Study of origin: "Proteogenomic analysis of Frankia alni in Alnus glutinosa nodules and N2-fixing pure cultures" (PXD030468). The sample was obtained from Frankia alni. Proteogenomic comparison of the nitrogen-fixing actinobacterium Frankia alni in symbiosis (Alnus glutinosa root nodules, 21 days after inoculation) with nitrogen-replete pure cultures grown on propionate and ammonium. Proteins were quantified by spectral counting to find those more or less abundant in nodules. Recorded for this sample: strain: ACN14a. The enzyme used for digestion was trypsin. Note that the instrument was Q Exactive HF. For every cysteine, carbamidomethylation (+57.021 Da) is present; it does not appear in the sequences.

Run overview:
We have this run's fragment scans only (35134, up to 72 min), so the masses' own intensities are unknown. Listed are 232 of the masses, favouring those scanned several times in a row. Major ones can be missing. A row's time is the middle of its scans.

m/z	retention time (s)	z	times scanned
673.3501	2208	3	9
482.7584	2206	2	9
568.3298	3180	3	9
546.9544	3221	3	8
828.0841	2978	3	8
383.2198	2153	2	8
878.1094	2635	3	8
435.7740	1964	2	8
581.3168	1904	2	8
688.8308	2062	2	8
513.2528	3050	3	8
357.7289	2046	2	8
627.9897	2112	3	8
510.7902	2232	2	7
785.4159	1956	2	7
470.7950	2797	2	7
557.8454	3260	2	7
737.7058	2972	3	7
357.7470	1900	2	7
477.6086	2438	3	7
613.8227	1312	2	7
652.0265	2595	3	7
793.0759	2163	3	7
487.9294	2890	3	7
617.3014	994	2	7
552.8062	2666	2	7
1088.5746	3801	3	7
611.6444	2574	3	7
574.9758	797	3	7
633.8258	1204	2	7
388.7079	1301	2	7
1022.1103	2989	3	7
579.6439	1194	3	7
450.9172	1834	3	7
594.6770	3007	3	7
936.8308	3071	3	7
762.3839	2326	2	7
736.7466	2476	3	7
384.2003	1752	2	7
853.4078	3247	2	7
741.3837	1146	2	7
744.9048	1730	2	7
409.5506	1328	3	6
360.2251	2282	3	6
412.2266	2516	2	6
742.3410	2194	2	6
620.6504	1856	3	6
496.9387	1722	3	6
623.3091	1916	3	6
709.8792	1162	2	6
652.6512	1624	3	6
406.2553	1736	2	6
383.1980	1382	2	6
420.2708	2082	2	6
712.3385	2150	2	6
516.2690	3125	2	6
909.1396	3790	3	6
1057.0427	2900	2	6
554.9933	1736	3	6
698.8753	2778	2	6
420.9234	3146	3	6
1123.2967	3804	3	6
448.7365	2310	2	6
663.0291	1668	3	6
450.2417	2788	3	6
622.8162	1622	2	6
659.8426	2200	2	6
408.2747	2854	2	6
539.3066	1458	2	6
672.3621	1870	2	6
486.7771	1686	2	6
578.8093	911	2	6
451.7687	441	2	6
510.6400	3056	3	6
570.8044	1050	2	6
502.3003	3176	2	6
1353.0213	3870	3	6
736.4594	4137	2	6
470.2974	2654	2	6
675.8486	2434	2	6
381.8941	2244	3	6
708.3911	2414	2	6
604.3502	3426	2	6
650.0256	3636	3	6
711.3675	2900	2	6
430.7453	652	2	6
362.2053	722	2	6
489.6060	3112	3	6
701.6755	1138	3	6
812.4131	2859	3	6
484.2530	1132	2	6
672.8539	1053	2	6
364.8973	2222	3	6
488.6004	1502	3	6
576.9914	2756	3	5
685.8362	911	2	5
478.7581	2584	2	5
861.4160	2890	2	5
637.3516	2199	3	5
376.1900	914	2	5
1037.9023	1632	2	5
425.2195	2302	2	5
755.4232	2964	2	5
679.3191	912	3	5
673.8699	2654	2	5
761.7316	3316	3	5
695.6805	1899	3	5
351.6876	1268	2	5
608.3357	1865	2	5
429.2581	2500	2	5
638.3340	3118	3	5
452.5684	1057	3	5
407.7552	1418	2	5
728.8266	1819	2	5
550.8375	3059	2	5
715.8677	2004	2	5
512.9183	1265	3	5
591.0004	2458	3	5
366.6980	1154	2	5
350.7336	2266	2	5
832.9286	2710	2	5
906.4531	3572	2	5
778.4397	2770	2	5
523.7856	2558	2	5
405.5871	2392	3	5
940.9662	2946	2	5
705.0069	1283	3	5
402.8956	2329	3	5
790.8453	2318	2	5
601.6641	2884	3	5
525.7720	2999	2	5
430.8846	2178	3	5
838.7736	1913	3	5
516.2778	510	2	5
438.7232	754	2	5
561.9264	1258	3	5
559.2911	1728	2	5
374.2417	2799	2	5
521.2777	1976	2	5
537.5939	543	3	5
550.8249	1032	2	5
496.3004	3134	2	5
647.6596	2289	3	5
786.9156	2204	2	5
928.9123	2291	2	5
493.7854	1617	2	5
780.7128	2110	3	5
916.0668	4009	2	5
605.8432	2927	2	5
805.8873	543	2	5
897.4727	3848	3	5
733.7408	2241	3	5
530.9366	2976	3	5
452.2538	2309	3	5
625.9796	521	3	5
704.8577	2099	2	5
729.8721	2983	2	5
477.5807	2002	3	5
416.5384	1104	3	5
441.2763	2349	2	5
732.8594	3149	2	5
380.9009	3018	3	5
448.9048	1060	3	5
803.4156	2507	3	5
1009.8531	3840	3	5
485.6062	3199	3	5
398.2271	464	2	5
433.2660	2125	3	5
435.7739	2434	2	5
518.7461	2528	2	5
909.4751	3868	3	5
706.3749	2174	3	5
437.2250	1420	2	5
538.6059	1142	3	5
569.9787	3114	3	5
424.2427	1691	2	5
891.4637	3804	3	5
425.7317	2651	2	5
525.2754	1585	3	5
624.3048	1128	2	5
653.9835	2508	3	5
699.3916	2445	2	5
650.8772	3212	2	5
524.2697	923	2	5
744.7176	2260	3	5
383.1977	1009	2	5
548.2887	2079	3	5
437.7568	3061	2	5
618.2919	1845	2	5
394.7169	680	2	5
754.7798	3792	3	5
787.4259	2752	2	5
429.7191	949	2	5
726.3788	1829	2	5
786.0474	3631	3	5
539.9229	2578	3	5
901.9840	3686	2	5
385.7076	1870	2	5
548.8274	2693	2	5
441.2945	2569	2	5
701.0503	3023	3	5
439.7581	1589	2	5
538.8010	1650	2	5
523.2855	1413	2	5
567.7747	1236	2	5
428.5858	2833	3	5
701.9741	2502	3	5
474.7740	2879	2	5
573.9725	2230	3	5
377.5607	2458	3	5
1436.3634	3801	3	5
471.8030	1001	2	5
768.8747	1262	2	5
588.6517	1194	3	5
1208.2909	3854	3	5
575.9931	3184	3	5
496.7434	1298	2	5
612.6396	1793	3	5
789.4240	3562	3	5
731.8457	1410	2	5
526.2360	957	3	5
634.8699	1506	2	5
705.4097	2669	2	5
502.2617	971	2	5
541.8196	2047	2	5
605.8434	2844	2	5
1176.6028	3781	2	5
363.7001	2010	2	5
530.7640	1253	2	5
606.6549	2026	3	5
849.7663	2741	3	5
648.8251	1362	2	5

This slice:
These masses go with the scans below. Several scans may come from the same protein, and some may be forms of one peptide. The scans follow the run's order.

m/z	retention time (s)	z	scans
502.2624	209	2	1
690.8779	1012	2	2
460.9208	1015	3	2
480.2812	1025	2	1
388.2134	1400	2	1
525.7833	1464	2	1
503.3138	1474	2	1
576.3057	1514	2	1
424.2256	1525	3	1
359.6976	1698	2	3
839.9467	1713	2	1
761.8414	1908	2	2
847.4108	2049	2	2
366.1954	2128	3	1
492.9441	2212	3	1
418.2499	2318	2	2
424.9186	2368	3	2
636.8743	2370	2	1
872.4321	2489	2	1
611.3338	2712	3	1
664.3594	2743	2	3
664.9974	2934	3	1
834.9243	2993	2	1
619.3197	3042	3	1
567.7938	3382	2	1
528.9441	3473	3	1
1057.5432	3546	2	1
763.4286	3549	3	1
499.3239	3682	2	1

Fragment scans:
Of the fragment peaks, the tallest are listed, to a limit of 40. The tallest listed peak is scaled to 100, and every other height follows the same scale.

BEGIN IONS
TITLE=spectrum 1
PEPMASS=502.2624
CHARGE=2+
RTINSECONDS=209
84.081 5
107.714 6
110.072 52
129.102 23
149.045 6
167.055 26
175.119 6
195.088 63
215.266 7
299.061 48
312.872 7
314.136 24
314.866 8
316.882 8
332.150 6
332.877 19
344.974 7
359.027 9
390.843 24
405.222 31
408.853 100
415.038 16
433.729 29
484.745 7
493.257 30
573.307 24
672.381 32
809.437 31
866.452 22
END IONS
ID: HGHVQVNGR
P(correct): 99%
Fragment matches: {"y1": 175.119, "y5": 573.307, "y6": 672.381, "y7": 809.437, "y7++": 405.222, "y8": 866.452, "y8++": 433.729, "b2": 195.088, "b3": 332.150, "b3-H2O": 314.136, "precursor-H2O++": 493.257, "immonium H": 110.072}

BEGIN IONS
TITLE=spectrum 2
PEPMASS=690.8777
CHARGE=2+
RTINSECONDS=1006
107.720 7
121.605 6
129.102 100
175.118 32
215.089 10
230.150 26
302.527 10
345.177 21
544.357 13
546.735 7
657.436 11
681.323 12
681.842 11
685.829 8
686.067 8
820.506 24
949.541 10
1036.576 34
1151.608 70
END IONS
ID: TKDSEYLLQKR
P(correct): 99%
Fragment matches: {"y1": 175.118, "y4": 544.357, "y5": 657.436, "y6": 820.506, "y7": 949.541, "y8": 1036.576, "y9": 1151.608, "b2": 230.150, "b3": 345.177}

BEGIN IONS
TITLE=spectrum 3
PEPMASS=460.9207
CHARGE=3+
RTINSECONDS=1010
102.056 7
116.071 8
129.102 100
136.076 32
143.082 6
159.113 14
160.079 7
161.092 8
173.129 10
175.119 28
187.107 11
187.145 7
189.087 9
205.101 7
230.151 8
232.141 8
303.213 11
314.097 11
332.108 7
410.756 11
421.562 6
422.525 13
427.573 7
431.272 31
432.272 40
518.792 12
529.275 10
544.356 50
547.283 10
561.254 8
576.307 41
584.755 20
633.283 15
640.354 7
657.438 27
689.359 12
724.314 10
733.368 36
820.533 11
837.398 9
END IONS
Same neutral mass as scan 2, at another charge and at about the same time. Shared peaks include scan 2's b2, y1, y4 and y5.
ID: TKDSEYLLQKR
P(correct): 99%
Fragment matches: {"y1": 175.119, "y2": 303.213, "y3": 431.272, "y4": 544.356, "y5": 657.438, "y6++": 410.756, "y8++": 518.792, "y9++": 576.307, "y10++": 640.354, "b2": 230.151, "b5": 561.254, "b6": 724.314, "b7": 837.398, "DSE-H2O internal": 314.097, "DSE internal": 332.108, "immonium E": 102.056, "immonium Y": 136.076}

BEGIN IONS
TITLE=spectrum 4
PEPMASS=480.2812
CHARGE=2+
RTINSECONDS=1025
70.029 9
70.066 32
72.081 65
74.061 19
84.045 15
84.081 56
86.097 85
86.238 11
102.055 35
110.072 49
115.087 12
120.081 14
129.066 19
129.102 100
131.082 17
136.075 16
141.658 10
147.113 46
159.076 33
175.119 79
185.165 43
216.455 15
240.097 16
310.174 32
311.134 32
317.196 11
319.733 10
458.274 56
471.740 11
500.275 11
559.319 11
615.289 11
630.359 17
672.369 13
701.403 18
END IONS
ID: not identified

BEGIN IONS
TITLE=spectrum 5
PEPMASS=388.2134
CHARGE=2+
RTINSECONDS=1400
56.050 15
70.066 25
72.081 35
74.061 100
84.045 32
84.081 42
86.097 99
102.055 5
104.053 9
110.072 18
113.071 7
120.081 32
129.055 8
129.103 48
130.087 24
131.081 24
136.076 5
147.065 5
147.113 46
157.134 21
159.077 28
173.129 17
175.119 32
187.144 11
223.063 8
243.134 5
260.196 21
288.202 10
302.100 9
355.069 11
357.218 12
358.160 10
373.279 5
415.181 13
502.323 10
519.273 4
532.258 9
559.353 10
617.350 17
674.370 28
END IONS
ID: TGDELLK
P(correct): 99%
Fragment matches: {"y1": 147.113, "y2": 260.196, "y3": 373.279, "y4": 502.323, "y5": 617.350, "y6": 674.370, "b2": 159.077, "y1-H2O": 129.103, "y1-NH3": 130.087, "a1": 74.061, "a2": 131.081, "EL internal": 243.134, "GDE internal": 302.100, "DEL internal": 358.160, "GDEL internal": 415.181, "immonium E-H2O": 84.045, "immonium K-NH3": 84.081, "immonium L/I": 86.097, "immonium E": 102.055}

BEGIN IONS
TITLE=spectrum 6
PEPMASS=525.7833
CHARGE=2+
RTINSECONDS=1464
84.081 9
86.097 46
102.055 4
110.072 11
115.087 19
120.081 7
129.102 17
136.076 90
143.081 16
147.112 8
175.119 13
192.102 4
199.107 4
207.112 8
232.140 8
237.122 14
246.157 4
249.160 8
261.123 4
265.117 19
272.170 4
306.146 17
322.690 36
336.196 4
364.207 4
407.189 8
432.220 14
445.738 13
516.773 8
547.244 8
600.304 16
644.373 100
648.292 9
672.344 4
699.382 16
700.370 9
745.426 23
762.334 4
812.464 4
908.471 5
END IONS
ID: AAYTPTTVRA
P(correct): 90%
Fragment matches: {"y2": 246.157, "y6": 644.373, "y6++": 322.690, "y7": 745.426, "y8": 908.471, "b2": 143.081, "b3": 306.146, "b4": 407.189, "y7-H2O++": 364.207, "y8-H2O++": 445.738, "a2": 115.087, "precursor-H2O++": 516.773, "TP internal": 199.107, "YT-CO internal": 237.122, "YT internal": 265.117, "immonium Y": 136.076}
Another precursor seems to contribute: GGTRVEVLNTDAEGR (3+), giving y1 175.119, y2 232.140, y4 432.220, y5 547.244, y6 648.292, b7 699.382, y7 762.334, b8 812.464

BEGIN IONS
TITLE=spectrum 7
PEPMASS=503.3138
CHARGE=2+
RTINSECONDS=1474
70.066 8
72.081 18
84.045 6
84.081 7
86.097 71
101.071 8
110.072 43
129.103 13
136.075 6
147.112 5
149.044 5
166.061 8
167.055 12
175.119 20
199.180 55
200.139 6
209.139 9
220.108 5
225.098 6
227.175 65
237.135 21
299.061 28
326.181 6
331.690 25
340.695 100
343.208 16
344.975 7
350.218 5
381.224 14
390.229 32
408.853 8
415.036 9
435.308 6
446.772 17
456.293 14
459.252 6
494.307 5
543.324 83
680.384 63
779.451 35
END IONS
ID: ILVHSLPAR
P(correct): 99%
Fragment matches: {"y1": 175.119, "y3": 343.208, "y4": 456.293, "y5": 543.324, "y6": 680.384, "y6++": 340.695, "y7": 779.451, "y7++": 390.229, "y8++": 446.772, "b2": 227.175, "y3-NH3": 326.181, "y6-H2O++": 331.690, "y7-H2O++": 381.224, "a2": 199.180, "precursor-H2O++": 494.307, "VH-CO internal": 209.139, "HS internal": 225.098, "VH internal": 237.135, "LVH internal": 350.218, "immonium P": 70.066, "immonium V": 72.081, "immonium L/I": 86.097, "immonium H": 110.072}

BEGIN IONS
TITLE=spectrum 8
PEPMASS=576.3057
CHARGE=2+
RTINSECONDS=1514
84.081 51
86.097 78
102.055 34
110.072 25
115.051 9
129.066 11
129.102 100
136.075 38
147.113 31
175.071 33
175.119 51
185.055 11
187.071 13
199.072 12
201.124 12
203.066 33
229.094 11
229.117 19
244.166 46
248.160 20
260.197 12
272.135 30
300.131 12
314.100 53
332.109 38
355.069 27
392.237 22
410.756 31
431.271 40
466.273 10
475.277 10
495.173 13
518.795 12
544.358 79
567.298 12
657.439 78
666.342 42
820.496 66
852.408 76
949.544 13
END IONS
Relative to scan 3, this peptide measures about 229.14 Da lighter. Shared peaks include that scan's y1, y3, y4, y5, y6++ and y8++. Moved by the same mass: scan 3's b5 to 332.109 (b3 here), b6 to 495.173 (b4 here).
ID: DSEYLLQKR
P(correct): 99%
Fragment matches: {"y1": 175.119, "y3": 431.271, "y4": 544.358, "y5": 657.439, "y6": 820.496, "y6++": 410.756, "y7": 949.544, "y7++": 475.277, "y8++": 518.795, "b2": 203.066, "b3": 332.109, "b4": 495.173, "y7-H2O++": 466.273, "b2-H2O": 185.055, "b3-H2O": 314.100, "a2": 175.071, "precursor-H2O++": 567.298, "immonium K-NH3": 84.081, "immonium L/I": 86.097, "immonium E": 102.055, "immonium Y": 136.075}

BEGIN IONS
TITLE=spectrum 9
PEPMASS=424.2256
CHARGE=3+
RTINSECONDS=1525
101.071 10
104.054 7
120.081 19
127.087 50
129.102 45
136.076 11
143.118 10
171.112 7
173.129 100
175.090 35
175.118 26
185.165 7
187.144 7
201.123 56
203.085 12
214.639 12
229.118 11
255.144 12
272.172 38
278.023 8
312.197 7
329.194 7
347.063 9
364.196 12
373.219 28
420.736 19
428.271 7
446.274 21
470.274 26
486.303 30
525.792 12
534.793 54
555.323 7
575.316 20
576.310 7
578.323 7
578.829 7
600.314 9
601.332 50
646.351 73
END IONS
ID: AMEVLSPDRPR
P(correct): 99%
Fragment matches: {"y1": 175.118, "y2": 272.172, "y3": 428.271, "y3++": 214.639, "y6++": 364.196, "y7++": 420.736, "y8++": 470.274, "y9++": 534.793, "y10++": 600.314, "b2": 203.085, "y2-NH3": 255.144, "y9-H2O++": 525.792, "a2": 175.090, "immonium M": 104.054}
Another precursor seems to contribute: IKQQGLDITPR (3+), giving y3 373.219, y4 486.303, b5 555.323, y5 601.332

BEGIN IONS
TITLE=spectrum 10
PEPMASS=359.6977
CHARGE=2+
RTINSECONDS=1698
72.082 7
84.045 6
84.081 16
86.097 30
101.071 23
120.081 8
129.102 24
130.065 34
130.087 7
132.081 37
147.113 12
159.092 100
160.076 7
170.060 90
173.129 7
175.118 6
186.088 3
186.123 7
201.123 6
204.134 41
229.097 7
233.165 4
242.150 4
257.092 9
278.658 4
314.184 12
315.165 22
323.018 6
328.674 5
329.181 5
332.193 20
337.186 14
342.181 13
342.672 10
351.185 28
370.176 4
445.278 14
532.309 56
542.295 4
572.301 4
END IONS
ID: unassigned

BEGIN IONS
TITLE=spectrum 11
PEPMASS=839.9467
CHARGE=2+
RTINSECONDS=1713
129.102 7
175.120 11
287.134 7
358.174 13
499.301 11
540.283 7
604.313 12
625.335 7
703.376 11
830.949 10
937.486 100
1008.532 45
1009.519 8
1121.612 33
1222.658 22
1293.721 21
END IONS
ID: VSGAAATLAPHVAAASER
P(correct): 90%
Fragment matches: {"y1": 175.120, "y6": 604.313, "y7": 703.376, "y9": 937.486, "y10": 1008.532, "y11": 1121.612, "y12": 1222.658, "y2-NH3": 287.134, "b7-H2O": 540.283, "precursor-H2O++": 830.949}

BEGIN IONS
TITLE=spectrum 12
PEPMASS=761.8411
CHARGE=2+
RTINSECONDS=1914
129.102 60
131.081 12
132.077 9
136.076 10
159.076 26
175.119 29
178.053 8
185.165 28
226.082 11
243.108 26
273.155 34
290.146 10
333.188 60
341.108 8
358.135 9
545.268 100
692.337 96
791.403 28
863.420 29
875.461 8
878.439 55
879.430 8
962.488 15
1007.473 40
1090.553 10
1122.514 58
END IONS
ID: SANQDESVFPDGTR
P(correct): 99%
Fragment matches: {"y1": 175.119, "y3": 333.188, "y5": 545.268, "y6": 692.337, "y7": 791.403, "y8": 878.439, "y9": 1007.473, "y10": 1122.514, "b2": 159.076, "a2": 131.081, "NQ internal": 243.108, "NQD internal": 358.135}

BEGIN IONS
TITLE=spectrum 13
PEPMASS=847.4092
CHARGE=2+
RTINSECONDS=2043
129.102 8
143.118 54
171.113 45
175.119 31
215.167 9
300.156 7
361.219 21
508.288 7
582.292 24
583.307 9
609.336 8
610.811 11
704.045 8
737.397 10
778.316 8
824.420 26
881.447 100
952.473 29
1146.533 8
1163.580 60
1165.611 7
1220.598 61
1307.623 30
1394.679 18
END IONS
ID: unknown

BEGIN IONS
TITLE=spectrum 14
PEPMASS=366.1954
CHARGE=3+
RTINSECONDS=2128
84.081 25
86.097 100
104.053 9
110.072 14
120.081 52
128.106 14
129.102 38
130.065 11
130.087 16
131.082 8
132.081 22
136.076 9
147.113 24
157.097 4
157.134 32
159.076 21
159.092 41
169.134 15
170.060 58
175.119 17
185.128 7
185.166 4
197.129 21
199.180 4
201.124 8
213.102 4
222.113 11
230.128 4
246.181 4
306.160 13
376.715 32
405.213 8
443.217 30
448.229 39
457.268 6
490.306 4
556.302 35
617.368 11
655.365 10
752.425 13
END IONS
ID: WASPVLHMR
P(correct): 99%
Fragment matches: {"y1": 175.119, "y2": 306.160, "y3": 443.217, "y3++": 222.113, "y4": 556.302, "y5": 655.365, "y6": 752.425, "y6++": 376.715, "a2": 230.128, "AS-CO internal": 131.082, "AS internal": 159.076, "PV-CO internal": 169.134, "PV internal": 197.129, "immonium L/I": 86.097, "immonium M": 104.053, "immonium H": 110.072, "immonium W": 159.092}

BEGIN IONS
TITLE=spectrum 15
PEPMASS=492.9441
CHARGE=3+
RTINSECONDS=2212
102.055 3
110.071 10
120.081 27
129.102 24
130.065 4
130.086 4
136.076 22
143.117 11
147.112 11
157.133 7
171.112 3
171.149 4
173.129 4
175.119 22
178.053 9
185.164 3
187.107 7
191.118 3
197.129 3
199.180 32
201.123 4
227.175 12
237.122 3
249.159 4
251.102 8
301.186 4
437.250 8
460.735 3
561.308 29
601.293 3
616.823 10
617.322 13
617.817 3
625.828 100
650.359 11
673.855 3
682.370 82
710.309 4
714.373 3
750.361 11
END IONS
ID: ILESRLDNVVYR
P(correct): 99%
Fragment matches: {"y1": 175.119, "y3": 437.250, "y5": 650.359, "y9++": 561.308, "y10++": 625.828, "y11++": 682.370, "b2": 227.175, "y10-H2O++": 616.823, "y11-NH3++": 673.855, "a2": 199.180, "immonium E": 102.055, "immonium Y": 136.076, "y10-H2O++ isotope": 617.322}

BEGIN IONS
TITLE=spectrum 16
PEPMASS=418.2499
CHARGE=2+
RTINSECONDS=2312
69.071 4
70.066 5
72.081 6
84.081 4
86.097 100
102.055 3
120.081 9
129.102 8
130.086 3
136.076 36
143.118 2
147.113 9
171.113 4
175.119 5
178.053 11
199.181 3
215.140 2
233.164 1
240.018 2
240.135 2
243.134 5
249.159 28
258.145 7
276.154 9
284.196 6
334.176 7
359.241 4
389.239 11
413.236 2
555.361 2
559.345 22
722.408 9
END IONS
ID: IYGILEK
P(correct): 90%
Fragment matches: {"y1": 147.113, "y2": 276.154, "y3": 389.239, "y5": 559.345, "y6": 722.408, "b3": 334.176, "y1-H2O": 129.102, "y1-NH3": 130.086, "y2-H2O": 258.145, "a2": 249.159, "GI-CO internal": 143.118, "GI internal": 171.113, "LE-CO internal": 215.140, "LE internal": 243.134, "GIL internal": 284.196, "GILE internal": 413.236, "immonium K-NH3": 84.081, "immonium L/I": 86.097, "immonium E": 102.055, "immonium Y": 136.076}

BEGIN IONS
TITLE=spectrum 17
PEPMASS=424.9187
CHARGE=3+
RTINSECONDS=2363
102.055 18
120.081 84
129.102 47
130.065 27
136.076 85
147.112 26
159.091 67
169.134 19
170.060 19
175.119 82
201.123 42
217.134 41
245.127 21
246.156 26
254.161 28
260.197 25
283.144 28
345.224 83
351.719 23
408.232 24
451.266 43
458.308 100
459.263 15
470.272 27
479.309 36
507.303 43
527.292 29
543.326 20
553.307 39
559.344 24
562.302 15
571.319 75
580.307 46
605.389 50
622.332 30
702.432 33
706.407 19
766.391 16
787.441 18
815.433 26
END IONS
ID: ARELTPFIVAR
P(correct): 99%
Fragment matches: {"y1": 175.119, "y2": 246.156, "y3": 345.224, "y4": 458.308, "y6": 702.432, "y6++": 351.719, "b4": 470.272, "b5": 571.319, "b7": 815.433, "b5-H2O": 553.307, "a5": 543.326, "a7": 787.441, "PF-CO internal": 217.134, "PF internal": 245.127, "LTPF internal": 459.263, "immonium E": 102.055, "immonium F": 120.081}

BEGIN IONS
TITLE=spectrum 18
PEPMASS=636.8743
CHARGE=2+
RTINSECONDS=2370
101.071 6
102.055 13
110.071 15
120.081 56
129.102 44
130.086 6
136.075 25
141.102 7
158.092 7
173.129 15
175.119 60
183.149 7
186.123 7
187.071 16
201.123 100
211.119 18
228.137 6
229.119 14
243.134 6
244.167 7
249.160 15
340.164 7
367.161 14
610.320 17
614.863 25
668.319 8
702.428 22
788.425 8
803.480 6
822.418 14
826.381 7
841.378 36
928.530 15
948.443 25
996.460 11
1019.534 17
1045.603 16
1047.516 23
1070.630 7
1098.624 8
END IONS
ID: ARELTPFIVAR
P(correct): 99%
Fragment matches: {"y1": 175.119, "y6": 702.428, "y7": 803.480, "y9": 1045.603, "b8": 928.530, "b10": 1098.624, "y1-NH3": 158.092, "b2-NH3": 211.119, "b3-NH3": 340.164, "a10": 1070.630, "immonium E": 102.055, "immonium F": 120.081}

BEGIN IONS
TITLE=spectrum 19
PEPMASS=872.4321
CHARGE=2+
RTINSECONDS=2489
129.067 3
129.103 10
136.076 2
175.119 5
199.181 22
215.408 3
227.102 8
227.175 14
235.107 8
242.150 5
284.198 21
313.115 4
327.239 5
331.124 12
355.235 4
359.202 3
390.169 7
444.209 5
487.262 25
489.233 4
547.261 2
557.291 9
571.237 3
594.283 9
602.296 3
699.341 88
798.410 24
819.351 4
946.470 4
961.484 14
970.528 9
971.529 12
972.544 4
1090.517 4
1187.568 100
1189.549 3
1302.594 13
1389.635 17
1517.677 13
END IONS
ID: LLGASDPEYVPDQSPR
P(correct): 99%
Fragment matches: {"y1": 175.119, "y3": 359.202, "y4": 487.262, "y5": 602.296, "y6": 699.341, "y7": 798.410, "y8": 961.484, "y9": 1090.517, "y10": 1187.568, "y10++": 594.283, "y11": 1302.594, "y12": 1389.635, "y14": 1517.677, "b2": 227.175, "b3": 284.198, "b4": 355.235, "b6": 557.291, "a2": 199.181, "a4": 327.239, "GA internal": 129.067, "PE internal": 227.102, "LGA internal": 242.150, "DQS-H2O internal": 313.115, "DQS internal": 331.124, "PEY internal": 390.169, "PEYV internal": 489.233, "immonium Y": 136.076}

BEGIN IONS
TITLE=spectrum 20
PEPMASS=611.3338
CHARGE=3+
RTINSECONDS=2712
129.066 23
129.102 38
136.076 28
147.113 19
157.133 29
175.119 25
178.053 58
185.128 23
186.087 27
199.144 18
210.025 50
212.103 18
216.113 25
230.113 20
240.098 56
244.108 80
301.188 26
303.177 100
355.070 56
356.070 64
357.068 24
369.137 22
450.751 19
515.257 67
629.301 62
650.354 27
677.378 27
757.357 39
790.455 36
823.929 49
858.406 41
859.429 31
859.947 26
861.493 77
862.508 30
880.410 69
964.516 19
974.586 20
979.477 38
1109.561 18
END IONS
ID: NAIAHGLLALTQNPDQR
P(correct): 99%
Fragment matches: {"y1": 175.119, "y2": 303.177, "y4": 515.257, "y5": 629.301, "y6": 757.357, "y7": 858.406, "b2": 186.087, "b7": 677.378, "b8": 790.455, "b9": 861.493, "b10": 974.586, "b13-H2O++": 650.354}

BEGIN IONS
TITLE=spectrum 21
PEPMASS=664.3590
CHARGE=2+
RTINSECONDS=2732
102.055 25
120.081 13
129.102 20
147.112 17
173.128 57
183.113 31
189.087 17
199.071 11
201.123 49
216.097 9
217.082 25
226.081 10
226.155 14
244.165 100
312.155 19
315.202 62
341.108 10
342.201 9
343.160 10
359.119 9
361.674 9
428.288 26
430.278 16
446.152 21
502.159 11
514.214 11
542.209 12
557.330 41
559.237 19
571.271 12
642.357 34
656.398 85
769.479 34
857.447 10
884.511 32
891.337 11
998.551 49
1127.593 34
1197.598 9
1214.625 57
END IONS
ID: ISENDIVEIAPK
P(correct): 99%
Fragment matches: {"y1": 147.112, "y2": 244.165, "y3": 315.202, "y4": 428.288, "y5": 557.330, "y6": 656.398, "y7": 769.479, "y8": 884.511, "y9": 998.551, "y10": 1127.593, "y11": 1214.625, "b2": 201.123, "b5": 559.237, "y1-H2O": 129.102, "y2-H2O": 226.155, "y11-NH3": 1197.598, "b2-H2O": 183.113, "b3-H2O": 312.155, "b5-NH3": 542.209, "a2": 173.128, "SE-CO internal": 189.087, "SE-H2O internal": 199.071, "SE internal": 217.082, "END-H2O internal": 341.108, "IVE internal": 342.201, "NDI internal": 343.160, "END internal": 359.119, "SEND internal": 446.152, "immonium E": 102.055}
Another precursor seems to contribute: EGGM(ox)EIEEVAATNPDALAR (3+), giving y4 430.278, y6 642.357, y8 857.447, b8 891.337

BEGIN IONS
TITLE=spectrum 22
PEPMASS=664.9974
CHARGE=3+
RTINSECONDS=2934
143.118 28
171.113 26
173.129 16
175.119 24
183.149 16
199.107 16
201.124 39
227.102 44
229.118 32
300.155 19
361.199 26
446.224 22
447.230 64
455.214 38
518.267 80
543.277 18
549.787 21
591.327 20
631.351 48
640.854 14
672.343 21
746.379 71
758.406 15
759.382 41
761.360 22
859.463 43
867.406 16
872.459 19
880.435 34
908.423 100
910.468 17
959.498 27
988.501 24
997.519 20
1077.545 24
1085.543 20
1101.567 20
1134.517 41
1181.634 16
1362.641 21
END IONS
ID: ASGERPYFPELDLAGNTR
P(correct): 99%
Fragment matches: {"y1": 175.119, "y4": 447.230, "y5": 518.267, "y6": 631.351, "y7": 746.379, "y8": 859.463, "y9": 988.501, "y10++": 543.277, "b7": 761.360, "b8": 908.423, "b10": 1134.517, "b12": 1362.641, "y15-H2O++": 880.435, "PE-CO internal": 199.107, "LD-CO internal": 201.124, "PE internal": 227.102, "LD internal": 229.118, "DLA internal": 300.155, "PELD internal": 455.214}

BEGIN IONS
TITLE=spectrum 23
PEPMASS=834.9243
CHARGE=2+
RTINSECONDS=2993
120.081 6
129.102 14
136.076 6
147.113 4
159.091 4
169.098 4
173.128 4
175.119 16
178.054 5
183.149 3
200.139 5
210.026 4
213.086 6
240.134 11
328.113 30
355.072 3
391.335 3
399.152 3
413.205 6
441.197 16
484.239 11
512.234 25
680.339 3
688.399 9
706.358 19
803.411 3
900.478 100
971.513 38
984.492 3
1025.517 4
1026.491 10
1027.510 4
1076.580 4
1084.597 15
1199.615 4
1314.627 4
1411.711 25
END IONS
ID: ASVPDDLAPDELTVAR
P(correct): 99%
Fragment matches: {"y1": 175.119, "y6": 688.399, "y8": 900.478, "y9": 971.513, "y10": 1084.597, "y11": 1199.615, "y13": 1411.711, "y13++": 706.358, "b3-H2O": 240.134, "AP internal": 169.098, "PD internal": 213.086, "PDD internal": 328.113, "PDDL internal": 441.197, "PDDLA internal": 512.234}

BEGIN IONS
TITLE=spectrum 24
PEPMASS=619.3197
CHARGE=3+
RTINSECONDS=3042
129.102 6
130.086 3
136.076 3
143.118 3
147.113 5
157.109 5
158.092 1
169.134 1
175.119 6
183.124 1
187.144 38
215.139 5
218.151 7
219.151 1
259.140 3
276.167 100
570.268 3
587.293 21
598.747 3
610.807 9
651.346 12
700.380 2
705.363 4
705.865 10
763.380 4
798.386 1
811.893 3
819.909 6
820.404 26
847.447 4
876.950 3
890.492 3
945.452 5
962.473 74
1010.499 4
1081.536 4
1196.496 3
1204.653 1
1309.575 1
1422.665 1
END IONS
ID: no reliable match

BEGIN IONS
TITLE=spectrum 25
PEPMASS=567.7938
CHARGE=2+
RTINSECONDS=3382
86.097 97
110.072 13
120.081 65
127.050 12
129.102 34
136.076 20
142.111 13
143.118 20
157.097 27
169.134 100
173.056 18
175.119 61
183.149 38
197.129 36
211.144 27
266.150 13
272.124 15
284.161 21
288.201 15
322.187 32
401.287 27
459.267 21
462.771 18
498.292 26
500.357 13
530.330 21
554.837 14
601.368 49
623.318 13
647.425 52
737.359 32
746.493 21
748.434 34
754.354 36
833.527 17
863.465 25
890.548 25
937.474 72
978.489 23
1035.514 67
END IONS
ID: VGDDFAELLR
P(correct): 99%
Fragment matches: {"y1": 175.119, "y2": 288.201, "y3": 401.287, "y4": 530.330, "y5": 601.368, "y6": 748.434, "y7": 863.465, "y8": 978.489, "y9": 1035.514, "b2": 157.097, "b3": 272.124, "a2": 129.102, "GD internal": 173.056, "immonium L/I": 86.097, "immonium F": 120.081}

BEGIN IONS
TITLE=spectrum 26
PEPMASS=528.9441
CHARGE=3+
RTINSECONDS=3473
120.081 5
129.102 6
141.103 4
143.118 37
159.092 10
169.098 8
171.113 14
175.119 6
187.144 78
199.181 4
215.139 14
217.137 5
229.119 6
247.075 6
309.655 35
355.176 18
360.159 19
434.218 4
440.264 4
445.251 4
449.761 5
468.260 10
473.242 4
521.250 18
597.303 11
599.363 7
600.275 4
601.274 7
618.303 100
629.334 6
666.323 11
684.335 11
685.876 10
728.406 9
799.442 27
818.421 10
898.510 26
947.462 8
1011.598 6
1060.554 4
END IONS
ID: AVPAWLESIPSQMR
P(correct): 99%
Fragment matches: {"y1": 175.119, "y3": 434.218, "y4": 521.250, "y5": 618.303, "y5++": 309.655, "y7": 818.421, "y8": 947.462, "y9": 1060.554, "b2": 171.113, "y5-NH3": 601.274, "a2": 143.118, "PA-CO internal": 141.103, "PA internal": 169.098, "PAW internal": 355.176, "PAWL internal": 468.260, "PAWLE internal": 597.303, "PAWLES internal": 684.335, "immonium W": 159.092}

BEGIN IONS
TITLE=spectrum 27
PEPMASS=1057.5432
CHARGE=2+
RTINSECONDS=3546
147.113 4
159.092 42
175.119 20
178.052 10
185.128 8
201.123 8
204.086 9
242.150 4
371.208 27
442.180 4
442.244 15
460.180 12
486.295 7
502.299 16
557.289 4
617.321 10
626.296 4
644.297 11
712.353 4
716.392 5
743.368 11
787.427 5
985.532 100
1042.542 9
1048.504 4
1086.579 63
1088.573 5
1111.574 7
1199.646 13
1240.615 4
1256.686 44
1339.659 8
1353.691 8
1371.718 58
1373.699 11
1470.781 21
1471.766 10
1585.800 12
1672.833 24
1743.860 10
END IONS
ID: ALWASDVDGLTPTAVDEVVR
P(correct): 99%
Fragment matches: {"y1": 175.119, "y4": 502.299, "y5": 617.321, "y6": 716.392, "y7": 787.427, "y9": 985.532, "y10": 1086.579, "y11": 1199.646, "y12": 1256.686, "y13": 1371.718, "y14": 1470.781, "y15": 1585.800, "y16": 1672.833, "y17": 1743.860, "b2": 185.128, "b3": 371.208, "b4": 442.244, "b6": 644.297, "b7": 743.368, "y13-H2O": 1353.691, "b6-H2O": 626.296, "WASD internal": 460.180, "immonium W": 159.092}

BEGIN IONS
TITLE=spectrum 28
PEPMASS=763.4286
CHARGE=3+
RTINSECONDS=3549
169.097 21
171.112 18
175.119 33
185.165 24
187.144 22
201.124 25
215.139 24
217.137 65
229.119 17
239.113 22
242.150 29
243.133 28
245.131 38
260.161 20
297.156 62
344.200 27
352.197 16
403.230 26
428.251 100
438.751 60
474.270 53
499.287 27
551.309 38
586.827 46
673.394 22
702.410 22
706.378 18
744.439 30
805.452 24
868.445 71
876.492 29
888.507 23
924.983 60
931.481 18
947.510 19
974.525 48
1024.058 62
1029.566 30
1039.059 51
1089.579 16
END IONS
ID: THLVSPAVAAATAVTGQLTAPAQL
P(correct): 90%
Fragment matches: {"y2": 260.161, "y4": 428.251, "y5": 499.287, "b2": 239.113, "b3": 352.197, "b7": 706.378, "b8": 805.452, "b8++": 403.230, "b9": 876.492, "b9++": 438.751, "b10++": 474.270, "y2-H2O": 242.150, "y2-NH3": 243.133, "b12-H2O++": 551.309, "b13-H2O++": 586.827, "PAQ internal": 297.156}

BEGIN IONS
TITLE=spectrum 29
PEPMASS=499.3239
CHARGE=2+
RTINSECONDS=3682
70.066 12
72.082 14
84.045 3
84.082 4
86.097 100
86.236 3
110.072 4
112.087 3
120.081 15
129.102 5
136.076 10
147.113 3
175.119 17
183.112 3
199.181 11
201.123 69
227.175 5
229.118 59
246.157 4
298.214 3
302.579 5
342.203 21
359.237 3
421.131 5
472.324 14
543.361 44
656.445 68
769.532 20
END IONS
ID: DLILAIIAR
P(correct): 99%
Fragment matches: {"y1": 175.119, "y2": 246.157, "y3": 359.237, "y4": 472.324, "y5": 543.361, "y6": 656.445, "y7": 769.532, "b2": 229.118, "b3": 342.203, "a2": 201.123, "LI-CO internal": 199.181, "LI internal": 227.175, "ILA internal": 298.214, "immonium L/I": 86.097, "immonium R-NH3": 112.087}

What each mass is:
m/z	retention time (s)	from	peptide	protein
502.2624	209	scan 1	HGHVQVNGR	rpsD
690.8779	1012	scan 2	TKDSEYLLQKR	rpsD
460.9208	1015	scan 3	TKDSEYLLQKR	rpsD
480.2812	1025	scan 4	no label	-
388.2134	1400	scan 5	TGDELLK	rpsD
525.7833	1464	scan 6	AAYTPTTVRA	Cytochrome P450 (Q0RKD7)
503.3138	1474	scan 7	ILVHSLPAR	rpsD
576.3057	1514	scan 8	DSEYLLQKR	rpsD
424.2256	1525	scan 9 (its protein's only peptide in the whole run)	AMEVLSPDRPR	lexA (rests on one peptide)
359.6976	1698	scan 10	no label	-
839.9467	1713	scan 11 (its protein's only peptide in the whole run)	VSGAAATLAPHVAAASER	Uncharacterized protein (Q0RTQ8) (rests on one peptide)
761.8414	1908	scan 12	SANQDESVFPDGTR	Cytochrome P450 (Q0RKD7)
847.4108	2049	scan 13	no label	-
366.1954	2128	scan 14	WASPVLHMR	Cytochrome P450 (Q0RKD7)
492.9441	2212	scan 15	ILESRLDNVVYR	rpsD
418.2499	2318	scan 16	IYGILEK	rpsD
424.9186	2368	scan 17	ARELTPFIVAR	rpsD
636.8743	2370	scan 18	ARELTPFIVAR	rpsD
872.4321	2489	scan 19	LLGASDPEYVPDQSPR	Cytochrome P450 (Q0RKD7)
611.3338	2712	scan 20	NAIAHGLLALTQNPDQR	Cytochrome P450 (Q0RKD7)
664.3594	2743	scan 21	ISENDIVEIAPK	rpsD
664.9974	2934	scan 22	ASGERPYFPELDLAGNTR	Cytochrome P450 (Q0RKD7)
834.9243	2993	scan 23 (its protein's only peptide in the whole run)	ASVPDDLAPDELTVAR	topA (rests on one peptide)
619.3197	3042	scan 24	no label	-
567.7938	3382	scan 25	VGDDFAELLR	Cytochrome P450 (Q0RKD7)
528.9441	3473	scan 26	AVPAWLESIPSQMR	rpsD
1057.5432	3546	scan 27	ALWASDVDGLTPTAVDEVVR	Cytochrome P450 (Q0RKD7)
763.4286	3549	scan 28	THLVSPAVAAATAVTGQLTAPAQL	leuC
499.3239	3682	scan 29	DLILAIIAR	leuC

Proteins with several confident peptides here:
- Scans 1, 2, 3, 5, 7, 8, 15, 16, 17, 18, 21 and 26: 10 peptides of Small ribosomal subunit protein uS4 (rpsD, Q0RRP4). These scans cover residues 48-58, 66-72, 88-106, 122-130, 139-161 and 169-191 of its 209 residues.
- Scans 6, 12, 14, 19, 20, 22, 25 and 27: 8 peptides of Cytochrome P450 (FRAAL3377, Q0RKD7). These scans cover residues 31-48, 177-192, 201-210, 258-303, 330-343 and 411-420 of its 420 residues.
- Scans 28 and 29: 2 peptides of 3-isopropylmalate dehydratase large subunit (leuC, Q0RDK7). These scans cover residues 182-190 and 442-465 of its 465 residues.